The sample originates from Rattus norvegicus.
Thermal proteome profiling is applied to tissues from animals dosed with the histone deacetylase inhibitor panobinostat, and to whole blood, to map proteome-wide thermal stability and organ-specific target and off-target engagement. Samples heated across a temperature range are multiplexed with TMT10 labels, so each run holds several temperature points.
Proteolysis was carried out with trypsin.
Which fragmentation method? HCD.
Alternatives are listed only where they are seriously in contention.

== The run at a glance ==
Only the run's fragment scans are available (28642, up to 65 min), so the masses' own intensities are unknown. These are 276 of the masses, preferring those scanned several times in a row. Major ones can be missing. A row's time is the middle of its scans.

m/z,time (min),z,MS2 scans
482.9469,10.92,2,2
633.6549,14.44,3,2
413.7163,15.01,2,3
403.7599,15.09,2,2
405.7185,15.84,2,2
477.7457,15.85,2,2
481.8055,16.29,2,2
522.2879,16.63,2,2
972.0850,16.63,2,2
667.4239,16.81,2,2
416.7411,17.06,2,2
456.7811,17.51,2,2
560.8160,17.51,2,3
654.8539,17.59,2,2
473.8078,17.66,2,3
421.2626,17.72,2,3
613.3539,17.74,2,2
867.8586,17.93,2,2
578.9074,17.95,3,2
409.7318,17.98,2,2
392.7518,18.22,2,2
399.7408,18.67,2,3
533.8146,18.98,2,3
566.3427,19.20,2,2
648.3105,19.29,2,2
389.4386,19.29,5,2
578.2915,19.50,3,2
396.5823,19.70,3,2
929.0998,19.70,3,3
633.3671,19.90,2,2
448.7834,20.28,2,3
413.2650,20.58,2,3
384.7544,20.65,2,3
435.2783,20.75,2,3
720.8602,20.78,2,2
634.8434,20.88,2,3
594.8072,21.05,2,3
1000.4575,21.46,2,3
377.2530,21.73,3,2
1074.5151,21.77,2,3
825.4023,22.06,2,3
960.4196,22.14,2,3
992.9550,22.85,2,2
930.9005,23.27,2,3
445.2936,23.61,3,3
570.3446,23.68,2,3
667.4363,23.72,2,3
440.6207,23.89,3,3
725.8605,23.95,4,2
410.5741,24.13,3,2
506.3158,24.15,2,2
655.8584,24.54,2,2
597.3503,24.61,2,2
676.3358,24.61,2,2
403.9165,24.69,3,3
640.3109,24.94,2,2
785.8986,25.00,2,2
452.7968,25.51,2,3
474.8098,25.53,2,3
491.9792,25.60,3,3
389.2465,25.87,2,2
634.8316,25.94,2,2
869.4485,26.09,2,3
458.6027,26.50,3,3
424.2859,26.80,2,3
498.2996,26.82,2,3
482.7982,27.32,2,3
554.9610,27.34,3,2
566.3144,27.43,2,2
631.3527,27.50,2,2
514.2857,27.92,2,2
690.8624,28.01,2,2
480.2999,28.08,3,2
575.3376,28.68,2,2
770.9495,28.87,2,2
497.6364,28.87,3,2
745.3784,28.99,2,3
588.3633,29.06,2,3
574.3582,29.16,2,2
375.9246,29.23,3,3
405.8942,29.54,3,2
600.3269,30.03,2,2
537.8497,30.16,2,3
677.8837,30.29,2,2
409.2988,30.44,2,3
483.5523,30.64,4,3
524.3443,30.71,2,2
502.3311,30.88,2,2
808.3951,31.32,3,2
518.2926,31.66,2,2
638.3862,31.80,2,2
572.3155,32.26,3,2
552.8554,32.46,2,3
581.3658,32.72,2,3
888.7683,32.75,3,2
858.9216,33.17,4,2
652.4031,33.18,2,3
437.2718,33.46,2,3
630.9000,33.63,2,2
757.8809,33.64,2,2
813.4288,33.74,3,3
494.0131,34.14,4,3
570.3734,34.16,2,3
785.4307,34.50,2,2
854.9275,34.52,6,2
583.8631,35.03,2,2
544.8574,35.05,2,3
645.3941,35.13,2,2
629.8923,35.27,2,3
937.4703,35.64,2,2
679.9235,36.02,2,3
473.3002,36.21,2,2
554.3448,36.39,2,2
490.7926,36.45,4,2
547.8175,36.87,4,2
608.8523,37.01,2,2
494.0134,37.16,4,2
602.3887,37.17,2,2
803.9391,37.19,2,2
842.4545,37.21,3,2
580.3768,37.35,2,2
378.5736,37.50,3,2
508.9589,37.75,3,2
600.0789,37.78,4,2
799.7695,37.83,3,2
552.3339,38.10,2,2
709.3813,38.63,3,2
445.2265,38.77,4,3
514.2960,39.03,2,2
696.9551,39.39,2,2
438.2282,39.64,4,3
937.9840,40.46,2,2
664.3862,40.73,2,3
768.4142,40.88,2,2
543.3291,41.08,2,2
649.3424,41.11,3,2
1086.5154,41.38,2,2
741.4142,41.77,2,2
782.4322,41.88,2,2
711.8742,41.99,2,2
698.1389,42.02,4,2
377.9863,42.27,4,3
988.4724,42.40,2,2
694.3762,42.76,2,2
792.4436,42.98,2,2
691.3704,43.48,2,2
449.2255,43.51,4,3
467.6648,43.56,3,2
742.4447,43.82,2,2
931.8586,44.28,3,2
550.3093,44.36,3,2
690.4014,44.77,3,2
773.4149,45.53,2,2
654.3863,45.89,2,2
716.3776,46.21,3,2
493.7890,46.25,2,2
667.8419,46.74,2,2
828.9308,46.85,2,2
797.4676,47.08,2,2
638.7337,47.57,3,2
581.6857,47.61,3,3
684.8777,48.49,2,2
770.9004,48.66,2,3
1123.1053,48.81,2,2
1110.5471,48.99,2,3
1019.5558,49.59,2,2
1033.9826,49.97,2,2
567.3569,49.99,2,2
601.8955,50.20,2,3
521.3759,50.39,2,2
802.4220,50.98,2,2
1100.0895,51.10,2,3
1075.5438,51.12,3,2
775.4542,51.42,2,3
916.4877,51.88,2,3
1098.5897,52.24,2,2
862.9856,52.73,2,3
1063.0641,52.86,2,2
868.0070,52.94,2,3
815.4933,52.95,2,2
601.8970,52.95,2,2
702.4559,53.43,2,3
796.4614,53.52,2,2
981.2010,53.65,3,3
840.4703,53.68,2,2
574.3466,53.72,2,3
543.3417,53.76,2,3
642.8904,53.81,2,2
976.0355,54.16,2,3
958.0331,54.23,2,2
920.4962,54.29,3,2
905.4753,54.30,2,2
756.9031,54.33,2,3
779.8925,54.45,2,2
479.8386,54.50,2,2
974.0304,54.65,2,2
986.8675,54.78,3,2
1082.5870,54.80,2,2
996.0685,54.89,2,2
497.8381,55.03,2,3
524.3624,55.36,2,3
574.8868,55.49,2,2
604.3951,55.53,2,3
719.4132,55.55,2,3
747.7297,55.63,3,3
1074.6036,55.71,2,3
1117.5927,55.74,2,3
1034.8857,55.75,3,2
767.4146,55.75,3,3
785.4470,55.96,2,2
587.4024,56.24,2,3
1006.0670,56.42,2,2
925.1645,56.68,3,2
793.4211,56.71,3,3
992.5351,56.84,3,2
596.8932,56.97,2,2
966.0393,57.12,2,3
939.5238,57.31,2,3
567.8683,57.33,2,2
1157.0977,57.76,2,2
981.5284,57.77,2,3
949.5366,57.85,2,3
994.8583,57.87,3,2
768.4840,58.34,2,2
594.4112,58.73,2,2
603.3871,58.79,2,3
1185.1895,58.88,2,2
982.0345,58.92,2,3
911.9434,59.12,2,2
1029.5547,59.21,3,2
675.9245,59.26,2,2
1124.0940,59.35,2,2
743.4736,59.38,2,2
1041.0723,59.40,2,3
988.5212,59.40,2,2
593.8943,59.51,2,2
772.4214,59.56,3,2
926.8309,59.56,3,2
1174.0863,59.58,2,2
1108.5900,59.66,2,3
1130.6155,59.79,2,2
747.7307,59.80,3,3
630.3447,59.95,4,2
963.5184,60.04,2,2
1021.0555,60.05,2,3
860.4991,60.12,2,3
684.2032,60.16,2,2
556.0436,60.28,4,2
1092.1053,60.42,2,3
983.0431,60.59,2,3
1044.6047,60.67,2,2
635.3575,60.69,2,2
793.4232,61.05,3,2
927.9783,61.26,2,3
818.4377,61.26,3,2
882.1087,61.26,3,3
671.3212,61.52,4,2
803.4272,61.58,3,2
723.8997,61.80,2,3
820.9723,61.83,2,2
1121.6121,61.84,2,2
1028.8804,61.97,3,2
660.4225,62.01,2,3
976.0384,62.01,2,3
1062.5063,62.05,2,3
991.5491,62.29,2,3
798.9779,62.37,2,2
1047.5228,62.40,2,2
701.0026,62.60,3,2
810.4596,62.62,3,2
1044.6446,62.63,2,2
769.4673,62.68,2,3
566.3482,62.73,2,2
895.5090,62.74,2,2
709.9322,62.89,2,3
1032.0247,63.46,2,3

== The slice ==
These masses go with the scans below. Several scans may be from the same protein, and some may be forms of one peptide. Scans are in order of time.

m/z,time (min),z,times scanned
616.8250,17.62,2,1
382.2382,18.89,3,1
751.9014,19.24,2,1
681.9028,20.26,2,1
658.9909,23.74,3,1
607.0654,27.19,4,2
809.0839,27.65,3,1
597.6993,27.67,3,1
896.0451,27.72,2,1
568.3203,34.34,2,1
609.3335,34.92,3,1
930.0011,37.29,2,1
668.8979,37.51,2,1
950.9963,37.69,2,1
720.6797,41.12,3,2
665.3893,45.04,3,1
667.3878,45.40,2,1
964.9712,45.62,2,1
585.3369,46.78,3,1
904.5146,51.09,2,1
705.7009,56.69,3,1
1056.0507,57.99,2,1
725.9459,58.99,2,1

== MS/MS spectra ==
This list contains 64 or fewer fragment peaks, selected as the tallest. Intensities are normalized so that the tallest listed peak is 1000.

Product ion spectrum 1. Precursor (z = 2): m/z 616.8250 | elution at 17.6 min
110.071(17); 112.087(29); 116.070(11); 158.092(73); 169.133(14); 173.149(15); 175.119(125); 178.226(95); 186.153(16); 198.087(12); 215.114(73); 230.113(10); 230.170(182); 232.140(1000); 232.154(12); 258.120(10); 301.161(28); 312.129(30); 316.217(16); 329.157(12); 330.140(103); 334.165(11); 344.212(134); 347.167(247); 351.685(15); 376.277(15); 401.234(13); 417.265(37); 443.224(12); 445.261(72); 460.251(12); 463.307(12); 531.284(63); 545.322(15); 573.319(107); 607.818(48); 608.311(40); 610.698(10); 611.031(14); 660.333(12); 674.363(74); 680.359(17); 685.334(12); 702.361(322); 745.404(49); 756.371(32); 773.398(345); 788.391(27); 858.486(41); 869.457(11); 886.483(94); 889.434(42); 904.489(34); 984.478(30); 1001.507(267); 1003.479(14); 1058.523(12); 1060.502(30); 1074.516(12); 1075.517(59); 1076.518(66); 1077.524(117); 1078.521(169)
Proposed peptide: (tmt)-NTQEAIN(deam)GR
Estimated confidence: 99%
Competing matches: -
Source protein: Inter alpha-trypsin inhibitor, heavy chain 4 (Itih4, F7EYF5)
Peak labels: immonium R-NH3 at 112.087; y(1)-NH3 at 158.092; y(1) at 175.119; y(2)-NH3 at 215.114; int(TQ) at 230.113; tag ion at 230.170; y(2) at 232.140; a(1) at 316.217; y(3)-H2O at 329.157; y(3)-NH3 at 330.140; b(1) at 344.212; y(3) at 347.167; a(2) at 417.265; y(4)-NH3 at 443.224; b(2) at 445.261; y(4) at 460.251; y(5) at 531.284; a(3) at 545.322; b(3) at 573.319; parent-H2O^2+ at 607.818; parent-NH3^2+ at 608.311; y(6) at 660.333; a(4) at 674.363; b(4)-NH3 at 685.334; b(4) at 702.361; a(5) at 745.404; b(5)-NH3 at 756.371; b(5) at 773.398; y(7) at 788.391; a(6) at 858.486; b(6)-NH3 at 869.457; b(6) at 886.483; y(8) at 889.434; b(7)-NH3 at 984.478; b(7) at 1001.507; b(8) at 1058.523

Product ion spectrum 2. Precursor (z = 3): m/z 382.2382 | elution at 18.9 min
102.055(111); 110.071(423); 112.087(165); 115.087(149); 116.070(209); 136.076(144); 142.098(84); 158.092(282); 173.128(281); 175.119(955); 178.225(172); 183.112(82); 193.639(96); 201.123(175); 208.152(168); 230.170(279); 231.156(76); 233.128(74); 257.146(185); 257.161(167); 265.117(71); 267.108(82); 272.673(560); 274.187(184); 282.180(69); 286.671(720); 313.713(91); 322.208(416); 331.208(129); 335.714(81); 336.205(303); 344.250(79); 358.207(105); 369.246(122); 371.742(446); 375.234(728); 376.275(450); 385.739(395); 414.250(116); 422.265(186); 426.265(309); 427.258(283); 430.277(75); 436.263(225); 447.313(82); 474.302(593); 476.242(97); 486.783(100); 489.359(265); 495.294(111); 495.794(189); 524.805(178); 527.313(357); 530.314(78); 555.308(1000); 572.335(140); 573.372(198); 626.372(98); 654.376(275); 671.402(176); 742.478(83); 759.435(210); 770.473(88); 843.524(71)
Proposed peptide: (tmt)-RGEVVTVR
Estimated confidence: 99%
Competing matches: -
Source protein: Golgi resident protein GCP60 (Acbd3, Q7TNY6)
Peak labels: immonium E at 102.055; immonium R-NH3 at 112.087; y(1)-NH3 at 158.092; int(VT-CO) at 173.128; y(1) at 175.119; int(VT-H2O) at 183.112; b(1)^2+ at 193.639; int(VT) at 201.123; tag ion at 230.170; y(2)-NH3 at 257.161; y(2) at 274.187; b(3)^2+ at 286.671; b(4)^2+ at 336.205; y(3)-NH3 at 358.207; y(3) at 375.234; b(5)^2+ at 385.739; b(2)-NH3 at 426.265; b(6)-H2O^2+ at 427.258; b(6)^2+ at 436.263; y(4) at 474.302; b(3)-NH3 at 555.308; b(3) at 572.335; y(5) at 573.372; b(4)-NH3 at 654.376; b(4) at 671.402; a(5) at 742.478; y(7) at 759.435; b(5) at 770.473

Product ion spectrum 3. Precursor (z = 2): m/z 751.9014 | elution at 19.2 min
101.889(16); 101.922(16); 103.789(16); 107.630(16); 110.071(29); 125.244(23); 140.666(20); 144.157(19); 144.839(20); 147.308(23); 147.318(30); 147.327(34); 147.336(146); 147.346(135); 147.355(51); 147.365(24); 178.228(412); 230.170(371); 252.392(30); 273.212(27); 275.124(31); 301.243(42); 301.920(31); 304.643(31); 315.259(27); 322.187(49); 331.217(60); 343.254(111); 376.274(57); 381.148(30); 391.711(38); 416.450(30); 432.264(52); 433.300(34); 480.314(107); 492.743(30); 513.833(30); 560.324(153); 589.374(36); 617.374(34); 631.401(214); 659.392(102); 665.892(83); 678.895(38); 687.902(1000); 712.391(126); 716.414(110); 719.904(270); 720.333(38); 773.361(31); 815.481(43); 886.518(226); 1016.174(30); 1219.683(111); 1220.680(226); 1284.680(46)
Proposed peptide: (tmt)-TTQVM(ox)SSM(ox)K(tmt)
Estimated confidence: 90%
Competing matches: -
Source protein: RUN and FYVE domain-containing protein 1 (Rufy1, F1LR42)
Peak labels: tag ion at 230.170; b(1) at 331.217; y(1) at 376.274; b(2) at 432.264; b(3) at 560.324; a(4) at 631.401; b(4) at 659.392; parent-CH4SO^2+ at 719.904

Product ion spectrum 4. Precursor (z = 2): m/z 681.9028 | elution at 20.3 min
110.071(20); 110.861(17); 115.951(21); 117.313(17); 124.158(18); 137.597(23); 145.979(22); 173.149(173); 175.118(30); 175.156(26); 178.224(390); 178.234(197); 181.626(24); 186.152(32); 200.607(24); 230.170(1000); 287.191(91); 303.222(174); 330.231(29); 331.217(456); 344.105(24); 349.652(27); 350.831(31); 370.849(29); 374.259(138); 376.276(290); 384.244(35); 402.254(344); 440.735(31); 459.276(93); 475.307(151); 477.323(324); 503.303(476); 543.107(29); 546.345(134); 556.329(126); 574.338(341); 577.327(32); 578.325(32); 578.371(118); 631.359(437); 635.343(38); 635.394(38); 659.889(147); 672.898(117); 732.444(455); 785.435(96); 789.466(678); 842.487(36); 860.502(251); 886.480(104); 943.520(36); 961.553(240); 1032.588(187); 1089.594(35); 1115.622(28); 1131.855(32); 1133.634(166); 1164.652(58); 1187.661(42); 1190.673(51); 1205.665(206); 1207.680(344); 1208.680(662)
Proposed peptide: (tmt)-TATAGPGTTK(tmt)
Estimated confidence: 99%
Competing matches: -
Source protein: Microtubule-associated protein 1B (Map1b, P15205)
Peak labels: tag ion at 230.170; a(1) at 303.222; b(1) at 331.217; a(2) at 374.259; y(1) at 376.276; b(2)-H2O at 384.244; b(2) at 402.254; a(3) at 475.307; y(2) at 477.323; b(3) at 503.303; a(4) at 546.345; b(4)-H2O at 556.329; b(4) at 574.338; y(3) at 578.371; b(5) at 631.359; y(4) at 635.394; parent-H2O^2+ at 672.898; y(5) at 732.444; b(7) at 785.435; y(6) at 789.466; y(7)-H2O at 842.487; y(7) at 860.502; b(8) at 886.480; y(8) at 961.553; y(9) at 1032.588

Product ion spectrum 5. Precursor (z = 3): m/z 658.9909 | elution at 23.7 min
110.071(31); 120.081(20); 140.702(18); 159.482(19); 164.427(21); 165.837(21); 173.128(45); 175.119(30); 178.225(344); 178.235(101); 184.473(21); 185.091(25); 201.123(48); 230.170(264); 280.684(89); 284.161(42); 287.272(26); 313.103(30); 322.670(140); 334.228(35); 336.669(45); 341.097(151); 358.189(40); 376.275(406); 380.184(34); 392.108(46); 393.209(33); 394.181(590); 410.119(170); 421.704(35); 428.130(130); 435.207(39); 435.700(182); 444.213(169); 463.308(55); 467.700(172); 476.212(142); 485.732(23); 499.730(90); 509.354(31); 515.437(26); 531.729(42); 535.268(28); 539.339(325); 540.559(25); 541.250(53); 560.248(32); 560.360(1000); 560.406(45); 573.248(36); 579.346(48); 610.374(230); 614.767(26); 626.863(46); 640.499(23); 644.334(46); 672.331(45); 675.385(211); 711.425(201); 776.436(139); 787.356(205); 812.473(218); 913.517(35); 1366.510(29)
Proposed peptide: (tmt)-SW(diox)HDM(ox)QTTTAYK(tmt)
Estimated confidence: 90%
Competing matches: -
Source protein: TPD52 like 1 (Tpd52l1, A0A8I6G8U7)
Peak labels: immonium H at 110.071; tag ion at 230.170; b(3)^2+ at 336.669; y(1) at 376.275; b(4)^2+ at 394.181; b(5)^2+ at 467.700; b(6)^2+ at 531.729; b(2) at 535.268; y(2) at 539.339; b(7)-H2O^2+ at 573.248; y(3) at 610.374; a(3) at 644.334; b(3) at 672.331; y(4) at 711.425; b(4) at 787.356; y(5) at 812.473; y(6) at 913.517

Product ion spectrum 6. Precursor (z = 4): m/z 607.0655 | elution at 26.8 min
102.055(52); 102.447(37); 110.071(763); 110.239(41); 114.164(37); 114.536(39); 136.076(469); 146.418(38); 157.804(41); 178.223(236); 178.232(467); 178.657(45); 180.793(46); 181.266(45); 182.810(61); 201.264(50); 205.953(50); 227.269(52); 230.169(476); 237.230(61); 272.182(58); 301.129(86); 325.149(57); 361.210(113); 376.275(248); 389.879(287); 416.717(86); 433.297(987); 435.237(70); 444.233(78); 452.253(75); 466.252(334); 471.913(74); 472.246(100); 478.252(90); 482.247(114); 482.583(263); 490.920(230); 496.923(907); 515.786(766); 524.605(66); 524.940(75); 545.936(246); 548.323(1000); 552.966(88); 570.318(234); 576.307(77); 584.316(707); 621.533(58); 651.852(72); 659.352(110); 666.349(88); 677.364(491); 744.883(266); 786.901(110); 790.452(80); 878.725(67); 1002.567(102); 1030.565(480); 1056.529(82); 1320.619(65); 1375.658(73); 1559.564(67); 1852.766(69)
Proposed peptide: (tmt)-RGQTC(cam)VVHYTGM(ox)LEDGK(tmt)
Estimated confidence: 99%
Competing matches: -
Source protein: Peptidyl-prolyl cis-trans isomerase FKBP1A (Fkbp1a, Q62658)
Peak labels: immonium E at 102.055; immonium H at 110.071; immonium Y at 136.076; tag ion at 230.169; int(HY) at 301.129; y(1) at 376.275; b(8)^3+ at 389.879; b(5)^2+ at 416.717; y(2) at 433.297; b(9)^3+ at 444.233; b(6)^2+ at 466.252; b(11)^3+ at 496.923; b(7)^2+ at 515.786; b(12)^3+ at 545.936; y(3) at 548.323; b(8)^2+ at 584.316; y(4)-H2O at 659.352; y(4) at 677.364; b(11)^2+ at 744.883; y(5) at 790.452; a(7) at 1002.567; b(7) at 1030.565

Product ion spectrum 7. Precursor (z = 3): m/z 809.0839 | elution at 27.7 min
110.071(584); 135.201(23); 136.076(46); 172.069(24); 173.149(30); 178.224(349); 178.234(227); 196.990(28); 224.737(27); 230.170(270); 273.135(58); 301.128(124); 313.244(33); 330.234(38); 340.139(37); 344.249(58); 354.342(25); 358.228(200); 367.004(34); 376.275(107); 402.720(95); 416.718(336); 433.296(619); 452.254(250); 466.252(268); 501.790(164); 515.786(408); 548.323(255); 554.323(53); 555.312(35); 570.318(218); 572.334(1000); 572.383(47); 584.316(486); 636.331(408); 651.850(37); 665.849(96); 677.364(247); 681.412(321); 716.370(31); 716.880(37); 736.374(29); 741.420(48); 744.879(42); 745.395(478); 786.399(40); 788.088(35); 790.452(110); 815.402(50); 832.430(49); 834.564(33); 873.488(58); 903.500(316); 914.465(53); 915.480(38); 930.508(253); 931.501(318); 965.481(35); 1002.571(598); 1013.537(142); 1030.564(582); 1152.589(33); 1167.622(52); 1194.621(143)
Same neutral mass as scan 6, in a different charge state. The peaks in common include that scan's b(7)^2+, b(8)^2+, b(11)^2+, y(1), y(2), y(3), y(4) and y(5).
Proposed peptide: (tmt)-RGQTC(cam)VVHYTGM(ox)LEDGK(tmt)
Estimated confidence: 99%
Competing matches: -
Source protein: Peptidyl-prolyl cis-trans isomerase FKBP1A (Fkbp1a, Q62658)
Peak labels: immonium H at 110.071; immonium Y at 136.076; tag ion at 230.170; int(HY-CO) at 273.135; int(HY) at 301.128; y(1) at 376.275; b(5)^2+ at 416.718; y(2) at 433.296; b(6)^2+ at 466.252; b(7)^2+ at 515.786; y(3) at 548.323; b(3)-NH3 at 554.323; b(8)^2+ at 584.316; b(9)^2+ at 665.849; y(4) at 677.364; b(10)^2+ at 716.370; b(11)-NH3^2+ at 736.374; b(11)^2+ at 744.879; y(5) at 790.452; b(5)-NH3 at 815.402; b(5) at 832.430; y(6)-CH4SO at 873.488; a(6) at 903.500; b(6)-NH3 at 914.465; y(7)-CH4SO at 930.508; b(6) at 931.501; a(7) at 1002.571; b(7)-NH3 at 1013.537; b(7) at 1030.564; b(8) at 1167.622; y(9)-CH4SO at 1194.621

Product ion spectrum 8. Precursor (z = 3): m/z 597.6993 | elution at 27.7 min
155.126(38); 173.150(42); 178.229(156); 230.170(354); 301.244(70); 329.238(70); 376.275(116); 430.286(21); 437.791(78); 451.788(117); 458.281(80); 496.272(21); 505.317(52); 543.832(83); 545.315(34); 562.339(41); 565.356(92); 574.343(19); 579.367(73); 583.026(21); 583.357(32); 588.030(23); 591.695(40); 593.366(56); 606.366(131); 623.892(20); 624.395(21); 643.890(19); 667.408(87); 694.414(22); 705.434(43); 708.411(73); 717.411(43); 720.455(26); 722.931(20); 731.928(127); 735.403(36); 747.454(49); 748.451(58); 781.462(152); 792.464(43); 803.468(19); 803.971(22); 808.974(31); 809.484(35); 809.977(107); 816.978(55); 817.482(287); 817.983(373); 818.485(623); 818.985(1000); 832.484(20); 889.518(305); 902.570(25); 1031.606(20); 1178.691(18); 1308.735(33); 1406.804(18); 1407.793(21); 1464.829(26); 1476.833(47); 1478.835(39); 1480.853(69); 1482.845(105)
Proposed peptide: (tmt)-VESK(tmt)PSVTEK(tmt)
Estimated confidence: 99%
Competing matches: -
Source protein: Microtubule-associated protein 1B (Map1b, P15205)
Peak labels: tag ion at 230.170; a(1) at 301.244; b(1) at 329.238; y(1) at 376.275; a(2) at 430.286; b(4)^2+ at 451.788; b(2) at 458.281; y(2) at 505.317; b(6)^2+ at 543.832; b(3) at 545.315; int(ESK(tmt)) at 574.343; parent-H2O^3+ at 591.695; b(7)^2+ at 593.366; y(3) at 606.366; y(7)^2+ at 623.892; y(7)^2+ iso1 at 624.395; b(8)^2+ at 643.890; y(8)^2+ at 667.408; y(4) at 705.434; b(9)^2+ at 708.411; y(9)-H2O^2+ at 722.931; y(9)^2+ at 731.928; y(5) at 792.464; y(6) at 889.518; b(4) at 902.570

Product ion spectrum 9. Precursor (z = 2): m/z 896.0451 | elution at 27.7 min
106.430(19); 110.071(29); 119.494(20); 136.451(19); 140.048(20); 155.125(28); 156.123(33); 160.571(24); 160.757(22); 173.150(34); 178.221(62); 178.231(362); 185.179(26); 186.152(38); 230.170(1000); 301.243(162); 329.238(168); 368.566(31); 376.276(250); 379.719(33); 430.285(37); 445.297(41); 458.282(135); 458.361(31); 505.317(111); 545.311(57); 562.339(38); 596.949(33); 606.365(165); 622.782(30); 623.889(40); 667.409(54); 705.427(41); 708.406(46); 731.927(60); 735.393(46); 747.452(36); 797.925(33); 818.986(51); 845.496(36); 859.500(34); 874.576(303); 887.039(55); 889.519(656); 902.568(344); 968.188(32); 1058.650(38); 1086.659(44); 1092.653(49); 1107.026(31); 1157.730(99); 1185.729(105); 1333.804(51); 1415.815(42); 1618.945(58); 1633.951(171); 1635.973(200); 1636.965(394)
Same neutral mass as scan 8, in a different charge state and at about the same time. The peaks in common include scan 8's y(1), y(2), y(3), y(4), y(6), y(7)^2+, y(8)^2+ and y(9)^2+.
Proposed peptide: (tmt)-VESK(tmt)PSVTEK(tmt)
Estimated confidence: 99%
Competing matches: -
Source protein: Microtubule-associated protein 1B (Map1b, P15205)
Peak labels: tag ion at 230.170; a(1) at 301.243; b(1) at 329.238; y(1) at 376.276; a(2) at 430.285; int(SK(tmt)) at 445.297; b(2) at 458.282; y(2) at 505.317; b(3) at 545.311; y(3) at 606.365; y(7)^2+ at 623.889; y(8)^2+ at 667.409; y(4) at 705.427; b(9)^2+ at 708.406; y(9)^2+ at 731.927; a(4) at 874.576; parent-H2O^2+ at 887.039; y(6) at 889.519; b(4) at 902.568; b(6) at 1086.659; a(7) at 1157.730; b(7) at 1185.729; y(8) at 1333.804; b(9) at 1415.815

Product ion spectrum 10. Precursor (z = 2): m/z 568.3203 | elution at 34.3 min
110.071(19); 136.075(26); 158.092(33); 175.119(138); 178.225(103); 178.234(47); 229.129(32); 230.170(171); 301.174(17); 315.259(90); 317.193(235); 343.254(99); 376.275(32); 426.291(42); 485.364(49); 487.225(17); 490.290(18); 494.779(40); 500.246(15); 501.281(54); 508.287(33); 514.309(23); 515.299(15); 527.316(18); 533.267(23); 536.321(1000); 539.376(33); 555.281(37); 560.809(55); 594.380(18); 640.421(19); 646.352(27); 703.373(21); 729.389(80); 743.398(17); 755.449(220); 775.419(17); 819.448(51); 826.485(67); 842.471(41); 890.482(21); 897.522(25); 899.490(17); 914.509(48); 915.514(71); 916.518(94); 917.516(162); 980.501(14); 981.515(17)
Proposed peptide: (tmt)-LM(ox)ITDAAR
Estimated confidence: 99%
Competing matches: -
Source protein: Microtubule-associated protein 1B (Map1b, P15205)
Peak labels: y(1)-NH3 at 158.092; y(1) at 175.119; y(2)-NH3 at 229.129; tag ion at 230.170; a(1) at 315.259; y(3) at 317.193; b(1) at 343.254; b(2)-CH4SO at 426.291; b(2) at 490.290; y(5) at 533.267; parent-CH4SO^2+ at 536.321; b(3)-CH4SO at 539.376; b(4)-CH4SO at 640.421; y(6) at 646.352; y(7)-CH4SO at 729.389; b(5)-CH4SO at 755.449; b(5) at 819.448; b(6)-CH4SO at 826.485; b(6) at 890.482; b(7)-CH4SO at 897.522

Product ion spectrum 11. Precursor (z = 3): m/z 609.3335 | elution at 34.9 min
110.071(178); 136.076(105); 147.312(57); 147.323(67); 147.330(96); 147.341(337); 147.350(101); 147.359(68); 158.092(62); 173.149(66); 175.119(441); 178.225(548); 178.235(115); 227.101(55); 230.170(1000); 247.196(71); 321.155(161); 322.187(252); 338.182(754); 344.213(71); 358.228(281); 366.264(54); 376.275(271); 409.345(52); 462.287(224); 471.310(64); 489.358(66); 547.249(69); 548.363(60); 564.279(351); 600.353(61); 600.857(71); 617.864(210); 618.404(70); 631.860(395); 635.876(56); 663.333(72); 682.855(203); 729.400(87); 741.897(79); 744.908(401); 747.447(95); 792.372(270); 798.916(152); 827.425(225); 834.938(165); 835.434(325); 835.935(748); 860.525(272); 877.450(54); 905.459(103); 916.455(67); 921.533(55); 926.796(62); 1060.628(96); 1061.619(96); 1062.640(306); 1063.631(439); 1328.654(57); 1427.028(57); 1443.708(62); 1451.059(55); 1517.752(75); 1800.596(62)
Proposed peptide: (tmt)-NTW(diox)ELK(tmt)PEYR
Estimated confidence: 90%
Competing matches: -
Source protein: General transcription factor IIF subunit 2 (Gtf2f2, Q01750)
Peak labels: immonium Y at 136.076; y(1)-NH3 at 158.092; y(1) at 175.119; tag ion at 230.170; y(2)-NH3 at 321.155; y(2) at 338.182; b(1) at 344.213; y(4)-NH3 at 547.249; y(4) at 564.279; b(6)^2+ at 631.860; b(3) at 663.333; y(8)-NH3^2+ at 682.855; y(9)^2+ at 741.897; b(8)^2+ at 744.908; b(4) at 792.372; b(5) at 905.459; y(5) at 921.533

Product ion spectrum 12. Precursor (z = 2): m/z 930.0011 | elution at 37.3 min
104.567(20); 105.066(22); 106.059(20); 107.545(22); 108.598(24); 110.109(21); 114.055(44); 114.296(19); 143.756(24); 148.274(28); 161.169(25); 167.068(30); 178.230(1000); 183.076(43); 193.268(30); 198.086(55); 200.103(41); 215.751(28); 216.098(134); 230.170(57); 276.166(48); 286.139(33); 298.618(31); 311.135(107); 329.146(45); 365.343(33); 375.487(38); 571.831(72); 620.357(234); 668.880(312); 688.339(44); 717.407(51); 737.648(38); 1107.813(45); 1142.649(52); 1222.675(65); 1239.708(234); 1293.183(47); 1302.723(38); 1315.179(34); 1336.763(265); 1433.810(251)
Proposed peptide: (ac)-ASQPPPPPK(tmt)PWETR
Estimated confidence: 99%
Competing matches: -
Source protein: Peroxisomal membrane protein PEX13 (Pex13, D4A2Y9)
Peak labels: b(1) at 114.055; b(2)-H2O at 183.076; int(SQ-H2O) at 198.086; int(SQ) at 216.098; tag ion at 230.170; y(2) at 276.166; b(3)-H2O at 311.135; b(3) at 329.146; y(7)^2+ at 571.831; y(8)^2+ at 620.357; y(9)^2+ at 668.880; y(5) at 688.339; y(10)^2+ at 717.407; y(7) at 1142.649; y(8)-NH3 at 1222.675; y(8) at 1239.708; y(9) at 1336.763; y(10) at 1433.810

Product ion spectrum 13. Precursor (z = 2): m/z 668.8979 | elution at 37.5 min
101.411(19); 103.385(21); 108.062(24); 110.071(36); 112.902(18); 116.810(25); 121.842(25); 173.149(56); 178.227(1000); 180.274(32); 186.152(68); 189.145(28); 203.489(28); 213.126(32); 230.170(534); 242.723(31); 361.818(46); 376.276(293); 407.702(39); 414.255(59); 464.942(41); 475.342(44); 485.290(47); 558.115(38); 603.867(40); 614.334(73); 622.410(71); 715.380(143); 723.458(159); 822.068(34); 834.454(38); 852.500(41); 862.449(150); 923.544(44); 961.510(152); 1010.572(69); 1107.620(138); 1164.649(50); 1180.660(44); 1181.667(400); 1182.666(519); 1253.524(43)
Proposed peptide: (tmt)-PSAETFVK(tmt)
Estimated confidence: 99%
Competing matches: -
Source protein: Very-long-chain 3-oxoacyl-CoA reductase (Hsd17b12, Q6P7R8)
Peak labels: tag ion at 230.170; y(1) at 376.276; b(2) at 414.255; y(2) at 475.342; b(3) at 485.290; b(4) at 614.334; y(3) at 622.410; b(5) at 715.380; y(4) at 723.458; a(6) at 834.454; y(5) at 852.500; b(6) at 862.449; y(6) at 923.544; b(7) at 961.510; y(7) at 1010.572

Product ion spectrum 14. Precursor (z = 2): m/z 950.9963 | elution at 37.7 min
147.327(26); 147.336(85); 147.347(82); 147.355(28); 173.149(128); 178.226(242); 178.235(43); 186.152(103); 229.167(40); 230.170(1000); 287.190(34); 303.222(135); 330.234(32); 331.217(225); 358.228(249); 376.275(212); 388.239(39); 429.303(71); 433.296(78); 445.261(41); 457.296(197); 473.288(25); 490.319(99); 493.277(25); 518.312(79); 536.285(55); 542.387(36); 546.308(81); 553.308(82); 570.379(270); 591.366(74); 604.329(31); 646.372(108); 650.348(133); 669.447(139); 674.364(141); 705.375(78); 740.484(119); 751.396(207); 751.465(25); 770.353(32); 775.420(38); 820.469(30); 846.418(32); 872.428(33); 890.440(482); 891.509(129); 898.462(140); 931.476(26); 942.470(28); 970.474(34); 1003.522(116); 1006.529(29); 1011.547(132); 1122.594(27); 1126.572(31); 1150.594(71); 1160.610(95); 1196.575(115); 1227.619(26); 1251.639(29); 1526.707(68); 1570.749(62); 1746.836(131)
Proposed peptide: (tmt)-TGGTQTDLFTC(cam)NK(tmt)
Estimated confidence: 99%
Competing matches: -
Source protein: Transcription elongation factor A protein 2 (Tcea2, Q63799)
Peak labels: tag ion at 230.170; a(1) at 303.222; b(1) at 331.217; y(1) at 376.275; b(2) at 388.239; b(3) at 445.261; y(2)-NH3 at 473.288; y(2) at 490.319; a(4) at 518.312; b(4) at 546.308; a(5) at 646.372; y(3) at 650.348; b(5) at 674.364; y(4) at 751.396; b(6) at 775.420; b(7)-H2O at 872.428; b(7) at 890.440; y(5) at 898.462; parent-NH3^2+ at 942.470; b(8) at 1003.522; y(6) at 1011.547; a(9) at 1122.594; y(7) at 1126.572; b(9) at 1150.594; y(8) at 1227.619; b(10) at 1251.639

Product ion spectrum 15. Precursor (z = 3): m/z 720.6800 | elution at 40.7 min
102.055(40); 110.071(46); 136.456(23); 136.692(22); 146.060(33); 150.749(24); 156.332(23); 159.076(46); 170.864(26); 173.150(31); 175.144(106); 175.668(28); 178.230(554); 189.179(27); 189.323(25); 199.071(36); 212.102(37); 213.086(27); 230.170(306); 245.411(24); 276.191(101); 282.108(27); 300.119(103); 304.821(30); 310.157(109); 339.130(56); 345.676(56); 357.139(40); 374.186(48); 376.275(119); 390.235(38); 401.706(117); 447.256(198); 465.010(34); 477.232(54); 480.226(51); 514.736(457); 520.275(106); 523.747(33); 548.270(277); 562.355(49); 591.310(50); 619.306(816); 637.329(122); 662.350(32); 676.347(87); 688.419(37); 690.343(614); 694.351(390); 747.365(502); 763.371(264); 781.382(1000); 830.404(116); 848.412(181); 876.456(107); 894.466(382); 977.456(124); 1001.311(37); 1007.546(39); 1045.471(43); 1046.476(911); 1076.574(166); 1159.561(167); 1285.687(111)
Proposed peptide: no confident match

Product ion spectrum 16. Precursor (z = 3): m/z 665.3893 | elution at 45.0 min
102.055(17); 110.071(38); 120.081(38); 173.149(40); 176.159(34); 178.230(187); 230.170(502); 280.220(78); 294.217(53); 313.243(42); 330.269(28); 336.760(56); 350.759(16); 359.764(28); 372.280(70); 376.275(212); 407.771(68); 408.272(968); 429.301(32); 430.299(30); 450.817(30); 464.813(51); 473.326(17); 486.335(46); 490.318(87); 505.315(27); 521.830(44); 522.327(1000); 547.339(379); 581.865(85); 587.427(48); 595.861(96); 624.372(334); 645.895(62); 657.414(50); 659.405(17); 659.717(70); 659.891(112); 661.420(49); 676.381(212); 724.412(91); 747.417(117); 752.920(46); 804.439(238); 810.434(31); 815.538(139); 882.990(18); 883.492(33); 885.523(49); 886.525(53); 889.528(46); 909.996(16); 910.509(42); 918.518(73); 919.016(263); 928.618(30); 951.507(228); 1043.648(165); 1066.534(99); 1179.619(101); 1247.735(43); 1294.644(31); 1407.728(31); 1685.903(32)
Proposed peptide: (tmt)-K(tmt)LDIDFGAEGNK(tmt)
Estimated confidence: 99%
Competing matches: -
Source protein: Prion-like protein doppel (Prnd, A6HQF0)
Peak labels: immonium E at 102.055; immonium F at 120.081; tag ion at 230.170; b(1)^2+ at 294.217; b(2)^2+ at 350.759; y(1) at 376.275; b(3)^2+ at 408.272; b(4)^2+ at 464.813; y(2) at 490.318; b(5)^2+ at 522.327; y(3) at 547.339; b(1) at 587.427; b(6)^2+ at 595.861; b(7)^2+ at 624.372; parent-NH3^3+ at 659.717; b(8)^2+ at 659.891; y(4) at 676.381; b(9)^2+ at 724.412; y(5) at 747.417; b(10)^2+ at 752.920; y(6) at 804.439; b(3) at 815.538; b(4) at 928.618; y(7) at 951.507; b(5) at 1043.648; y(8) at 1066.534; y(9) at 1179.619; b(7) at 1247.735; y(10) at 1294.644; y(11) at 1407.728

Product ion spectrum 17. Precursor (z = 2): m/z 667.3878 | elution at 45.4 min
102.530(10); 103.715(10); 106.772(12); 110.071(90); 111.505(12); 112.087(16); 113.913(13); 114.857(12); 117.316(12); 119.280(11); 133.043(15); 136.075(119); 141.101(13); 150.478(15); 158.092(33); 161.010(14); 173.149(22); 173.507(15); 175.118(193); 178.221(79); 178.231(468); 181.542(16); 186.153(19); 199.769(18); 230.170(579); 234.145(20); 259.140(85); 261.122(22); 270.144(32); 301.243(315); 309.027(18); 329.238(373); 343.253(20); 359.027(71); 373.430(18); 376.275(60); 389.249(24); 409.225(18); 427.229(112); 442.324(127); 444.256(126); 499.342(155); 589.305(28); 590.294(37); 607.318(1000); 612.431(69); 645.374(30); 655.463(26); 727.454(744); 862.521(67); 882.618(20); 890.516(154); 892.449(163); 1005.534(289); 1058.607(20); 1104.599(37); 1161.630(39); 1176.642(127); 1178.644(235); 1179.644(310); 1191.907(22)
Proposed peptide: (tmt)-VLGIDYPATR
Estimated confidence: 99%
Competing matches: -
Source protein: Inter alpha-trypsin inhibitor, heavy chain 4 (Itih4, F7EYF5)
Peak labels: immonium R-NH3 at 112.087; immonium Y at 136.075; y(1)-NH3 at 158.092; y(1) at 175.118; tag ion at 230.170; y(2)-NH3 at 259.140; int(YP) at 261.122; int(PAT) at 270.144; a(1) at 301.243; b(1) at 329.238; y(4)-NH3 at 427.229; b(2) at 442.324; y(4) at 444.256; b(3) at 499.342; y(5)-H2O at 589.305; y(5)-NH3 at 590.294; y(5) at 607.318; b(4) at 612.431; b(5) at 727.454; a(6) at 862.521; b(6) at 890.516; y(8) at 892.449; y(9) at 1005.534; b(8) at 1058.607

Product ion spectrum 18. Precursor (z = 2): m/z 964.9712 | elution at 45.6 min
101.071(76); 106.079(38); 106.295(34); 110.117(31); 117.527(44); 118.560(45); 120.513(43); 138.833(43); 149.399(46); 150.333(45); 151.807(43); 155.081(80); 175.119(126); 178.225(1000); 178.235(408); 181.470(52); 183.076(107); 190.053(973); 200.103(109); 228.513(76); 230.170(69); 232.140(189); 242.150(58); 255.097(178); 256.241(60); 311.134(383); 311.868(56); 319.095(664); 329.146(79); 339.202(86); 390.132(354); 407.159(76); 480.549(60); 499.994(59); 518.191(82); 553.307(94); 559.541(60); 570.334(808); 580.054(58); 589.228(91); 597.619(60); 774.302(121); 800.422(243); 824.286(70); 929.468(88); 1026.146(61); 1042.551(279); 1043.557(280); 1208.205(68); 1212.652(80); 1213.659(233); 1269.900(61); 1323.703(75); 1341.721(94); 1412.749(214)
Proposed peptide: (ac)-M(ox)EAQAQGLLETEPLQGR
Estimated confidence: 99%
Competing matches: -
Source protein: TPD52 like 1 (Tpd52l1, A0A8I6G8U7)
Peak labels: immonium Q at 101.071; y(1) at 175.119; b(1) at 190.053; int(AQ) at 200.103; y(2) at 232.140; int(LQ) at 242.150; b(2)-CH4SO at 255.097; int(EAQ-H2O) at 311.134; b(2) at 319.095; int(EAQ) at 329.146; int(PLQ) at 339.202; b(3) at 390.132; b(4) at 518.191; y(5)-NH3 at 553.307; y(5) at 570.334; b(5) at 589.228; b(7) at 774.302; y(7) at 800.422; y(8) at 929.468; y(9) at 1042.551; y(9) iso1 at 1043.557; y(11) at 1212.652

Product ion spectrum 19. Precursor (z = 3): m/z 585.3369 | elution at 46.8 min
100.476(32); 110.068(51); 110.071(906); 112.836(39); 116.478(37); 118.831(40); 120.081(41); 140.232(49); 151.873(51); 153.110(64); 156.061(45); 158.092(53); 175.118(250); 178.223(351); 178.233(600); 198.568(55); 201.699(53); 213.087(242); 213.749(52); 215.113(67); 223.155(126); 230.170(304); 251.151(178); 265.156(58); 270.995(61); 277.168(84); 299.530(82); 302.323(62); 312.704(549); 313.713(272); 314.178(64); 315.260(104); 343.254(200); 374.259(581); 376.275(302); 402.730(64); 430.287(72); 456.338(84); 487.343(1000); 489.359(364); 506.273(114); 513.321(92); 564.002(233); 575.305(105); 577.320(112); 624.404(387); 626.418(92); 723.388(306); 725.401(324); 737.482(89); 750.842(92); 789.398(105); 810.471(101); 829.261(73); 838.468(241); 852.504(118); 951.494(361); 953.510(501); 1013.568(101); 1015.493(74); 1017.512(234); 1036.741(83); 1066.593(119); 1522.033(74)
Proposed peptide: unassigned

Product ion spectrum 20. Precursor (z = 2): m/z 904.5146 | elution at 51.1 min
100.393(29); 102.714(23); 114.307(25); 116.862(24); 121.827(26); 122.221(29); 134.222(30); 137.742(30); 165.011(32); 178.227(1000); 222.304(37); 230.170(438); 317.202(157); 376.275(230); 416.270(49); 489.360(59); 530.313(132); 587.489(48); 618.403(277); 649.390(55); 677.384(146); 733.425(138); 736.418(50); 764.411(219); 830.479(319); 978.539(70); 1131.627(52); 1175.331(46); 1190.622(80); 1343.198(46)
Proposed peptide: (tmt)-SVNFSLTPN(deam)EIK(tmt)
Estimated confidence: 99%
Competing matches: -
Source protein: Microtubule-associated protein 1B (Map1b, P15205)
Peak labels: tag ion at 230.170; b(1) at 317.202; y(1) at 376.275; b(2) at 416.270; y(2) at 489.360; b(3) at 530.313; y(3) at 618.403; a(4) at 649.390; b(4) at 677.384; y(4) at 733.425; a(5) at 736.418; b(5) at 764.411; y(5) at 830.479; b(7) at 978.539; b(9) at 1190.622

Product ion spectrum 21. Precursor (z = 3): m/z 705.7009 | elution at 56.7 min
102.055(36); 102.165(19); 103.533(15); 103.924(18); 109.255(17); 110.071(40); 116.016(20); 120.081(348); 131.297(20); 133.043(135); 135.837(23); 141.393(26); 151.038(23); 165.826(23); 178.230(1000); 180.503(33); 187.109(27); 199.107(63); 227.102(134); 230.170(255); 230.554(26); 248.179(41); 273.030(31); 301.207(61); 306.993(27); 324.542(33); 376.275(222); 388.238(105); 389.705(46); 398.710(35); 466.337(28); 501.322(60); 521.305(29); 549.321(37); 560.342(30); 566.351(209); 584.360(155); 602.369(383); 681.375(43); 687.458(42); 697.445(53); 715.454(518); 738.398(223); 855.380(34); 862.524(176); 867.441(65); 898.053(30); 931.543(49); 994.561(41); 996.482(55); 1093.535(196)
Proposed peptide: (tmt)-ASLTLFC(cam)PEEGDW(kyn)K(tmt)
Estimated confidence: 90%
Competing matches: -
Source protein: Microtubule-associated protein 1B (Map1b, P15205)
Peak labels: immonium E at 102.055; immonium F at 120.081; immonium C(cam) at 133.043; int(PE-CO) at 199.107; int(PE) at 227.102; tag ion at 230.170; b(1) at 301.207; y(1) at 376.275; b(2) at 388.238; b(3) at 501.322; y(2)-NH3 at 549.321; y(2) at 566.351; b(4)-H2O at 584.360; b(4) at 602.369; y(3) at 681.375; a(5) at 687.458; b(5)-H2O at 697.445; b(5) at 715.454; y(4) at 738.398; b(6) at 862.524; y(5) at 867.441; y(6) at 996.482; y(7) at 1093.535

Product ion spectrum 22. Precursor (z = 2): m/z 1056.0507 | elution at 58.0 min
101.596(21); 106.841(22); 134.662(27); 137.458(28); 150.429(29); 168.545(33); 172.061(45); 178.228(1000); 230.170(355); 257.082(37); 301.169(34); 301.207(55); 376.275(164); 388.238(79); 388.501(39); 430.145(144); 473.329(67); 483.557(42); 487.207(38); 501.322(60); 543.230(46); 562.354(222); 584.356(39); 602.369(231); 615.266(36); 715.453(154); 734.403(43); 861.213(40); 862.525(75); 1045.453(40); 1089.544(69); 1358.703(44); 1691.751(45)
Against scan 21, the neutral mass is about 3.99 Da lighter. Recurring here: that scan's b(1), b(2), b(3), b(4), b(5), b(6) and y(1). Shifted by that mass: that scan's y(2) to 562.354, y(4) to 734.403, y(7) to 1089.544.
Proposed peptide: (tmt)-ASLTLFC(cam)PEEGDWK(tmt)
Estimated confidence: 99%
Competing matches: -
Source protein: Microtubule-associated protein 1B (Map1b, P15205)
Peak labels: tag ion at 230.170; b(1) at 301.207; y(1) at 376.275; b(2) at 388.238; a(3) at 473.329; b(3) at 501.322; y(2) at 562.354; b(4)-H2O at 584.356; b(4) at 602.369; b(5) at 715.453; y(4) at 734.403; b(6) at 862.525; y(7) at 1089.544

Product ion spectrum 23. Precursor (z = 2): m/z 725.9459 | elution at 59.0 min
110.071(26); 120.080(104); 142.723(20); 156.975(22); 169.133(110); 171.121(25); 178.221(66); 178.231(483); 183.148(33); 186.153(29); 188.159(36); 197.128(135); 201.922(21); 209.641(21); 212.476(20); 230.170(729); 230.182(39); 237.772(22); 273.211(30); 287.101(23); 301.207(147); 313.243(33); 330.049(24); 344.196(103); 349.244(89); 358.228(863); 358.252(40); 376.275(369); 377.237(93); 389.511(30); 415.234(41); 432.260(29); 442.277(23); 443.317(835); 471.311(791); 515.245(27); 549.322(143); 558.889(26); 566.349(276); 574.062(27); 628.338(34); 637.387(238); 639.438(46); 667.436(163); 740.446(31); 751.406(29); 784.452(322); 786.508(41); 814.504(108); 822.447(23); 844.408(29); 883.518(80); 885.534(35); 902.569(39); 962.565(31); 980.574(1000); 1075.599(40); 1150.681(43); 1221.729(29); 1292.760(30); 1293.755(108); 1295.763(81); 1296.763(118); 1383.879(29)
Proposed peptide: (tmt)-AGIPVFAW(kyn)K(tmt)
Estimated confidence: 90%
Competing matches: -
Source protein: Adenosylhomocysteinase (Ahcy, P10760)
Peak labels: immonium F at 120.080; int(PV-CO) at 169.133; int(PV) at 197.128; tag ion at 230.170; a(1) at 273.211; b(1) at 301.207; int(PVF) at 344.196; b(2) at 358.228; y(1) at 376.275; int(PVFA) at 415.234; a(3) at 443.317; b(3) at 471.311; y(2)-NH3 at 549.322; y(2) at 566.349; y(3) at 637.387; a(5) at 639.438; b(5) at 667.436; y(4) at 784.452; a(6) at 786.508; b(6) at 814.504; y(5) at 883.518; b(7) at 885.534; y(6) at 980.574; b(8) at 1075.599; y(8) at 1150.681

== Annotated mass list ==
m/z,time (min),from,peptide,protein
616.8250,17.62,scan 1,(tmt)-NTQEAIN(deam)GR,Itih4
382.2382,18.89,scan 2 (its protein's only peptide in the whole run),(tmt)-RGEVVTVR,Acbd3 (rests on one peptide)
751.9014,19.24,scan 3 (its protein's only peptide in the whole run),(tmt)-TTQVM(ox)SSM(ox)K(tmt),Rufy1 (rests on one peptide)
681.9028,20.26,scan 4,(tmt)-TATAGPGTTK(tmt),Map1b
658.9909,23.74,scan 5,(tmt)-SW(diox)HDM(ox)QTTTAYK(tmt),Tpd52l1
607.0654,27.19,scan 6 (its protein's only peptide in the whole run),(tmt)-RGQTC(cam)VVHYTGM(ox)LEDGK(tmt),Fkbp1a (rests on one peptide)
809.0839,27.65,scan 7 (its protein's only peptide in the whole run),(tmt)-RGQTC(cam)VVHYTGM(ox)LEDGK(tmt),Fkbp1a (rests on one peptide)
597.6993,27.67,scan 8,(tmt)-VESK(tmt)PSVTEK(tmt),Map1b
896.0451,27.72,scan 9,(tmt)-VESK(tmt)PSVTEK(tmt),Map1b
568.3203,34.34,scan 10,(tmt)-LM(ox)ITDAAR,Map1b
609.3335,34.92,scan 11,(tmt)-NTW(diox)ELK(tmt)PEYR,Gtf2f2
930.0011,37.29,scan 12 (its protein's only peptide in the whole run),(ac)-ASQPPPPPK(tmt)PWETR,Pex13 (rests on one peptide)
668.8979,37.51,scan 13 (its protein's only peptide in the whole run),(tmt)-PSAETFVK(tmt),Hsd17b12 (rests on one peptide)
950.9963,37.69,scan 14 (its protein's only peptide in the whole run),(tmt)-TGGTQTDLFTC(cam)NK(tmt),Tcea2 (rests on one peptide)
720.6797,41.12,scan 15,unknown,-
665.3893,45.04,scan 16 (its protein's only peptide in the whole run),(tmt)-K(tmt)LDIDFGAEGNK(tmt),Prnd (rests on one peptide)
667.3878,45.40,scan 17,(tmt)-VLGIDYPATR,Itih4
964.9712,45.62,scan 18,(ac)-M(ox)EAQAQGLLETEPLQGR,Tpd52l1
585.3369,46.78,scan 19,unknown,-
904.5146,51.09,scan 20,(tmt)-SVNFSLTPN(deam)EIK(tmt),Map1b
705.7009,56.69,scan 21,(tmt)-ASLTLFC(cam)PEEGDW(kyn)K(tmt),Map1b
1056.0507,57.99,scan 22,(tmt)-ASLTLFC(cam)PEEGDWK(tmt),Map1b
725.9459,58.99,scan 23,(tmt)-AGIPVFAW(kyn)K(tmt),Ahcy

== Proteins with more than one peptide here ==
- Scans 1 and 17: 2 peptides of Inter alpha-trypsin inhibitor, heavy chain 4 (Itih4, F7EYF5). These scans cover residues 401-409 and 902-911 of its 933 residues.
- Scans 4, 8, 9, 10, 20, 21 and 22: 5 peptides of Microtubule-associated protein 1B (Map1b, P15205). These scans cover residues 126-133, 184-197, 596-605, 1268-1279 and 2327-2336 of its 2461 residues.
- Scans 5 and 18: 2 peptides of TPD52 like 1 (Tpd52l1, A0A8I6G8U7). These scans cover residues 1-17 and 86-97 of its 209 residues.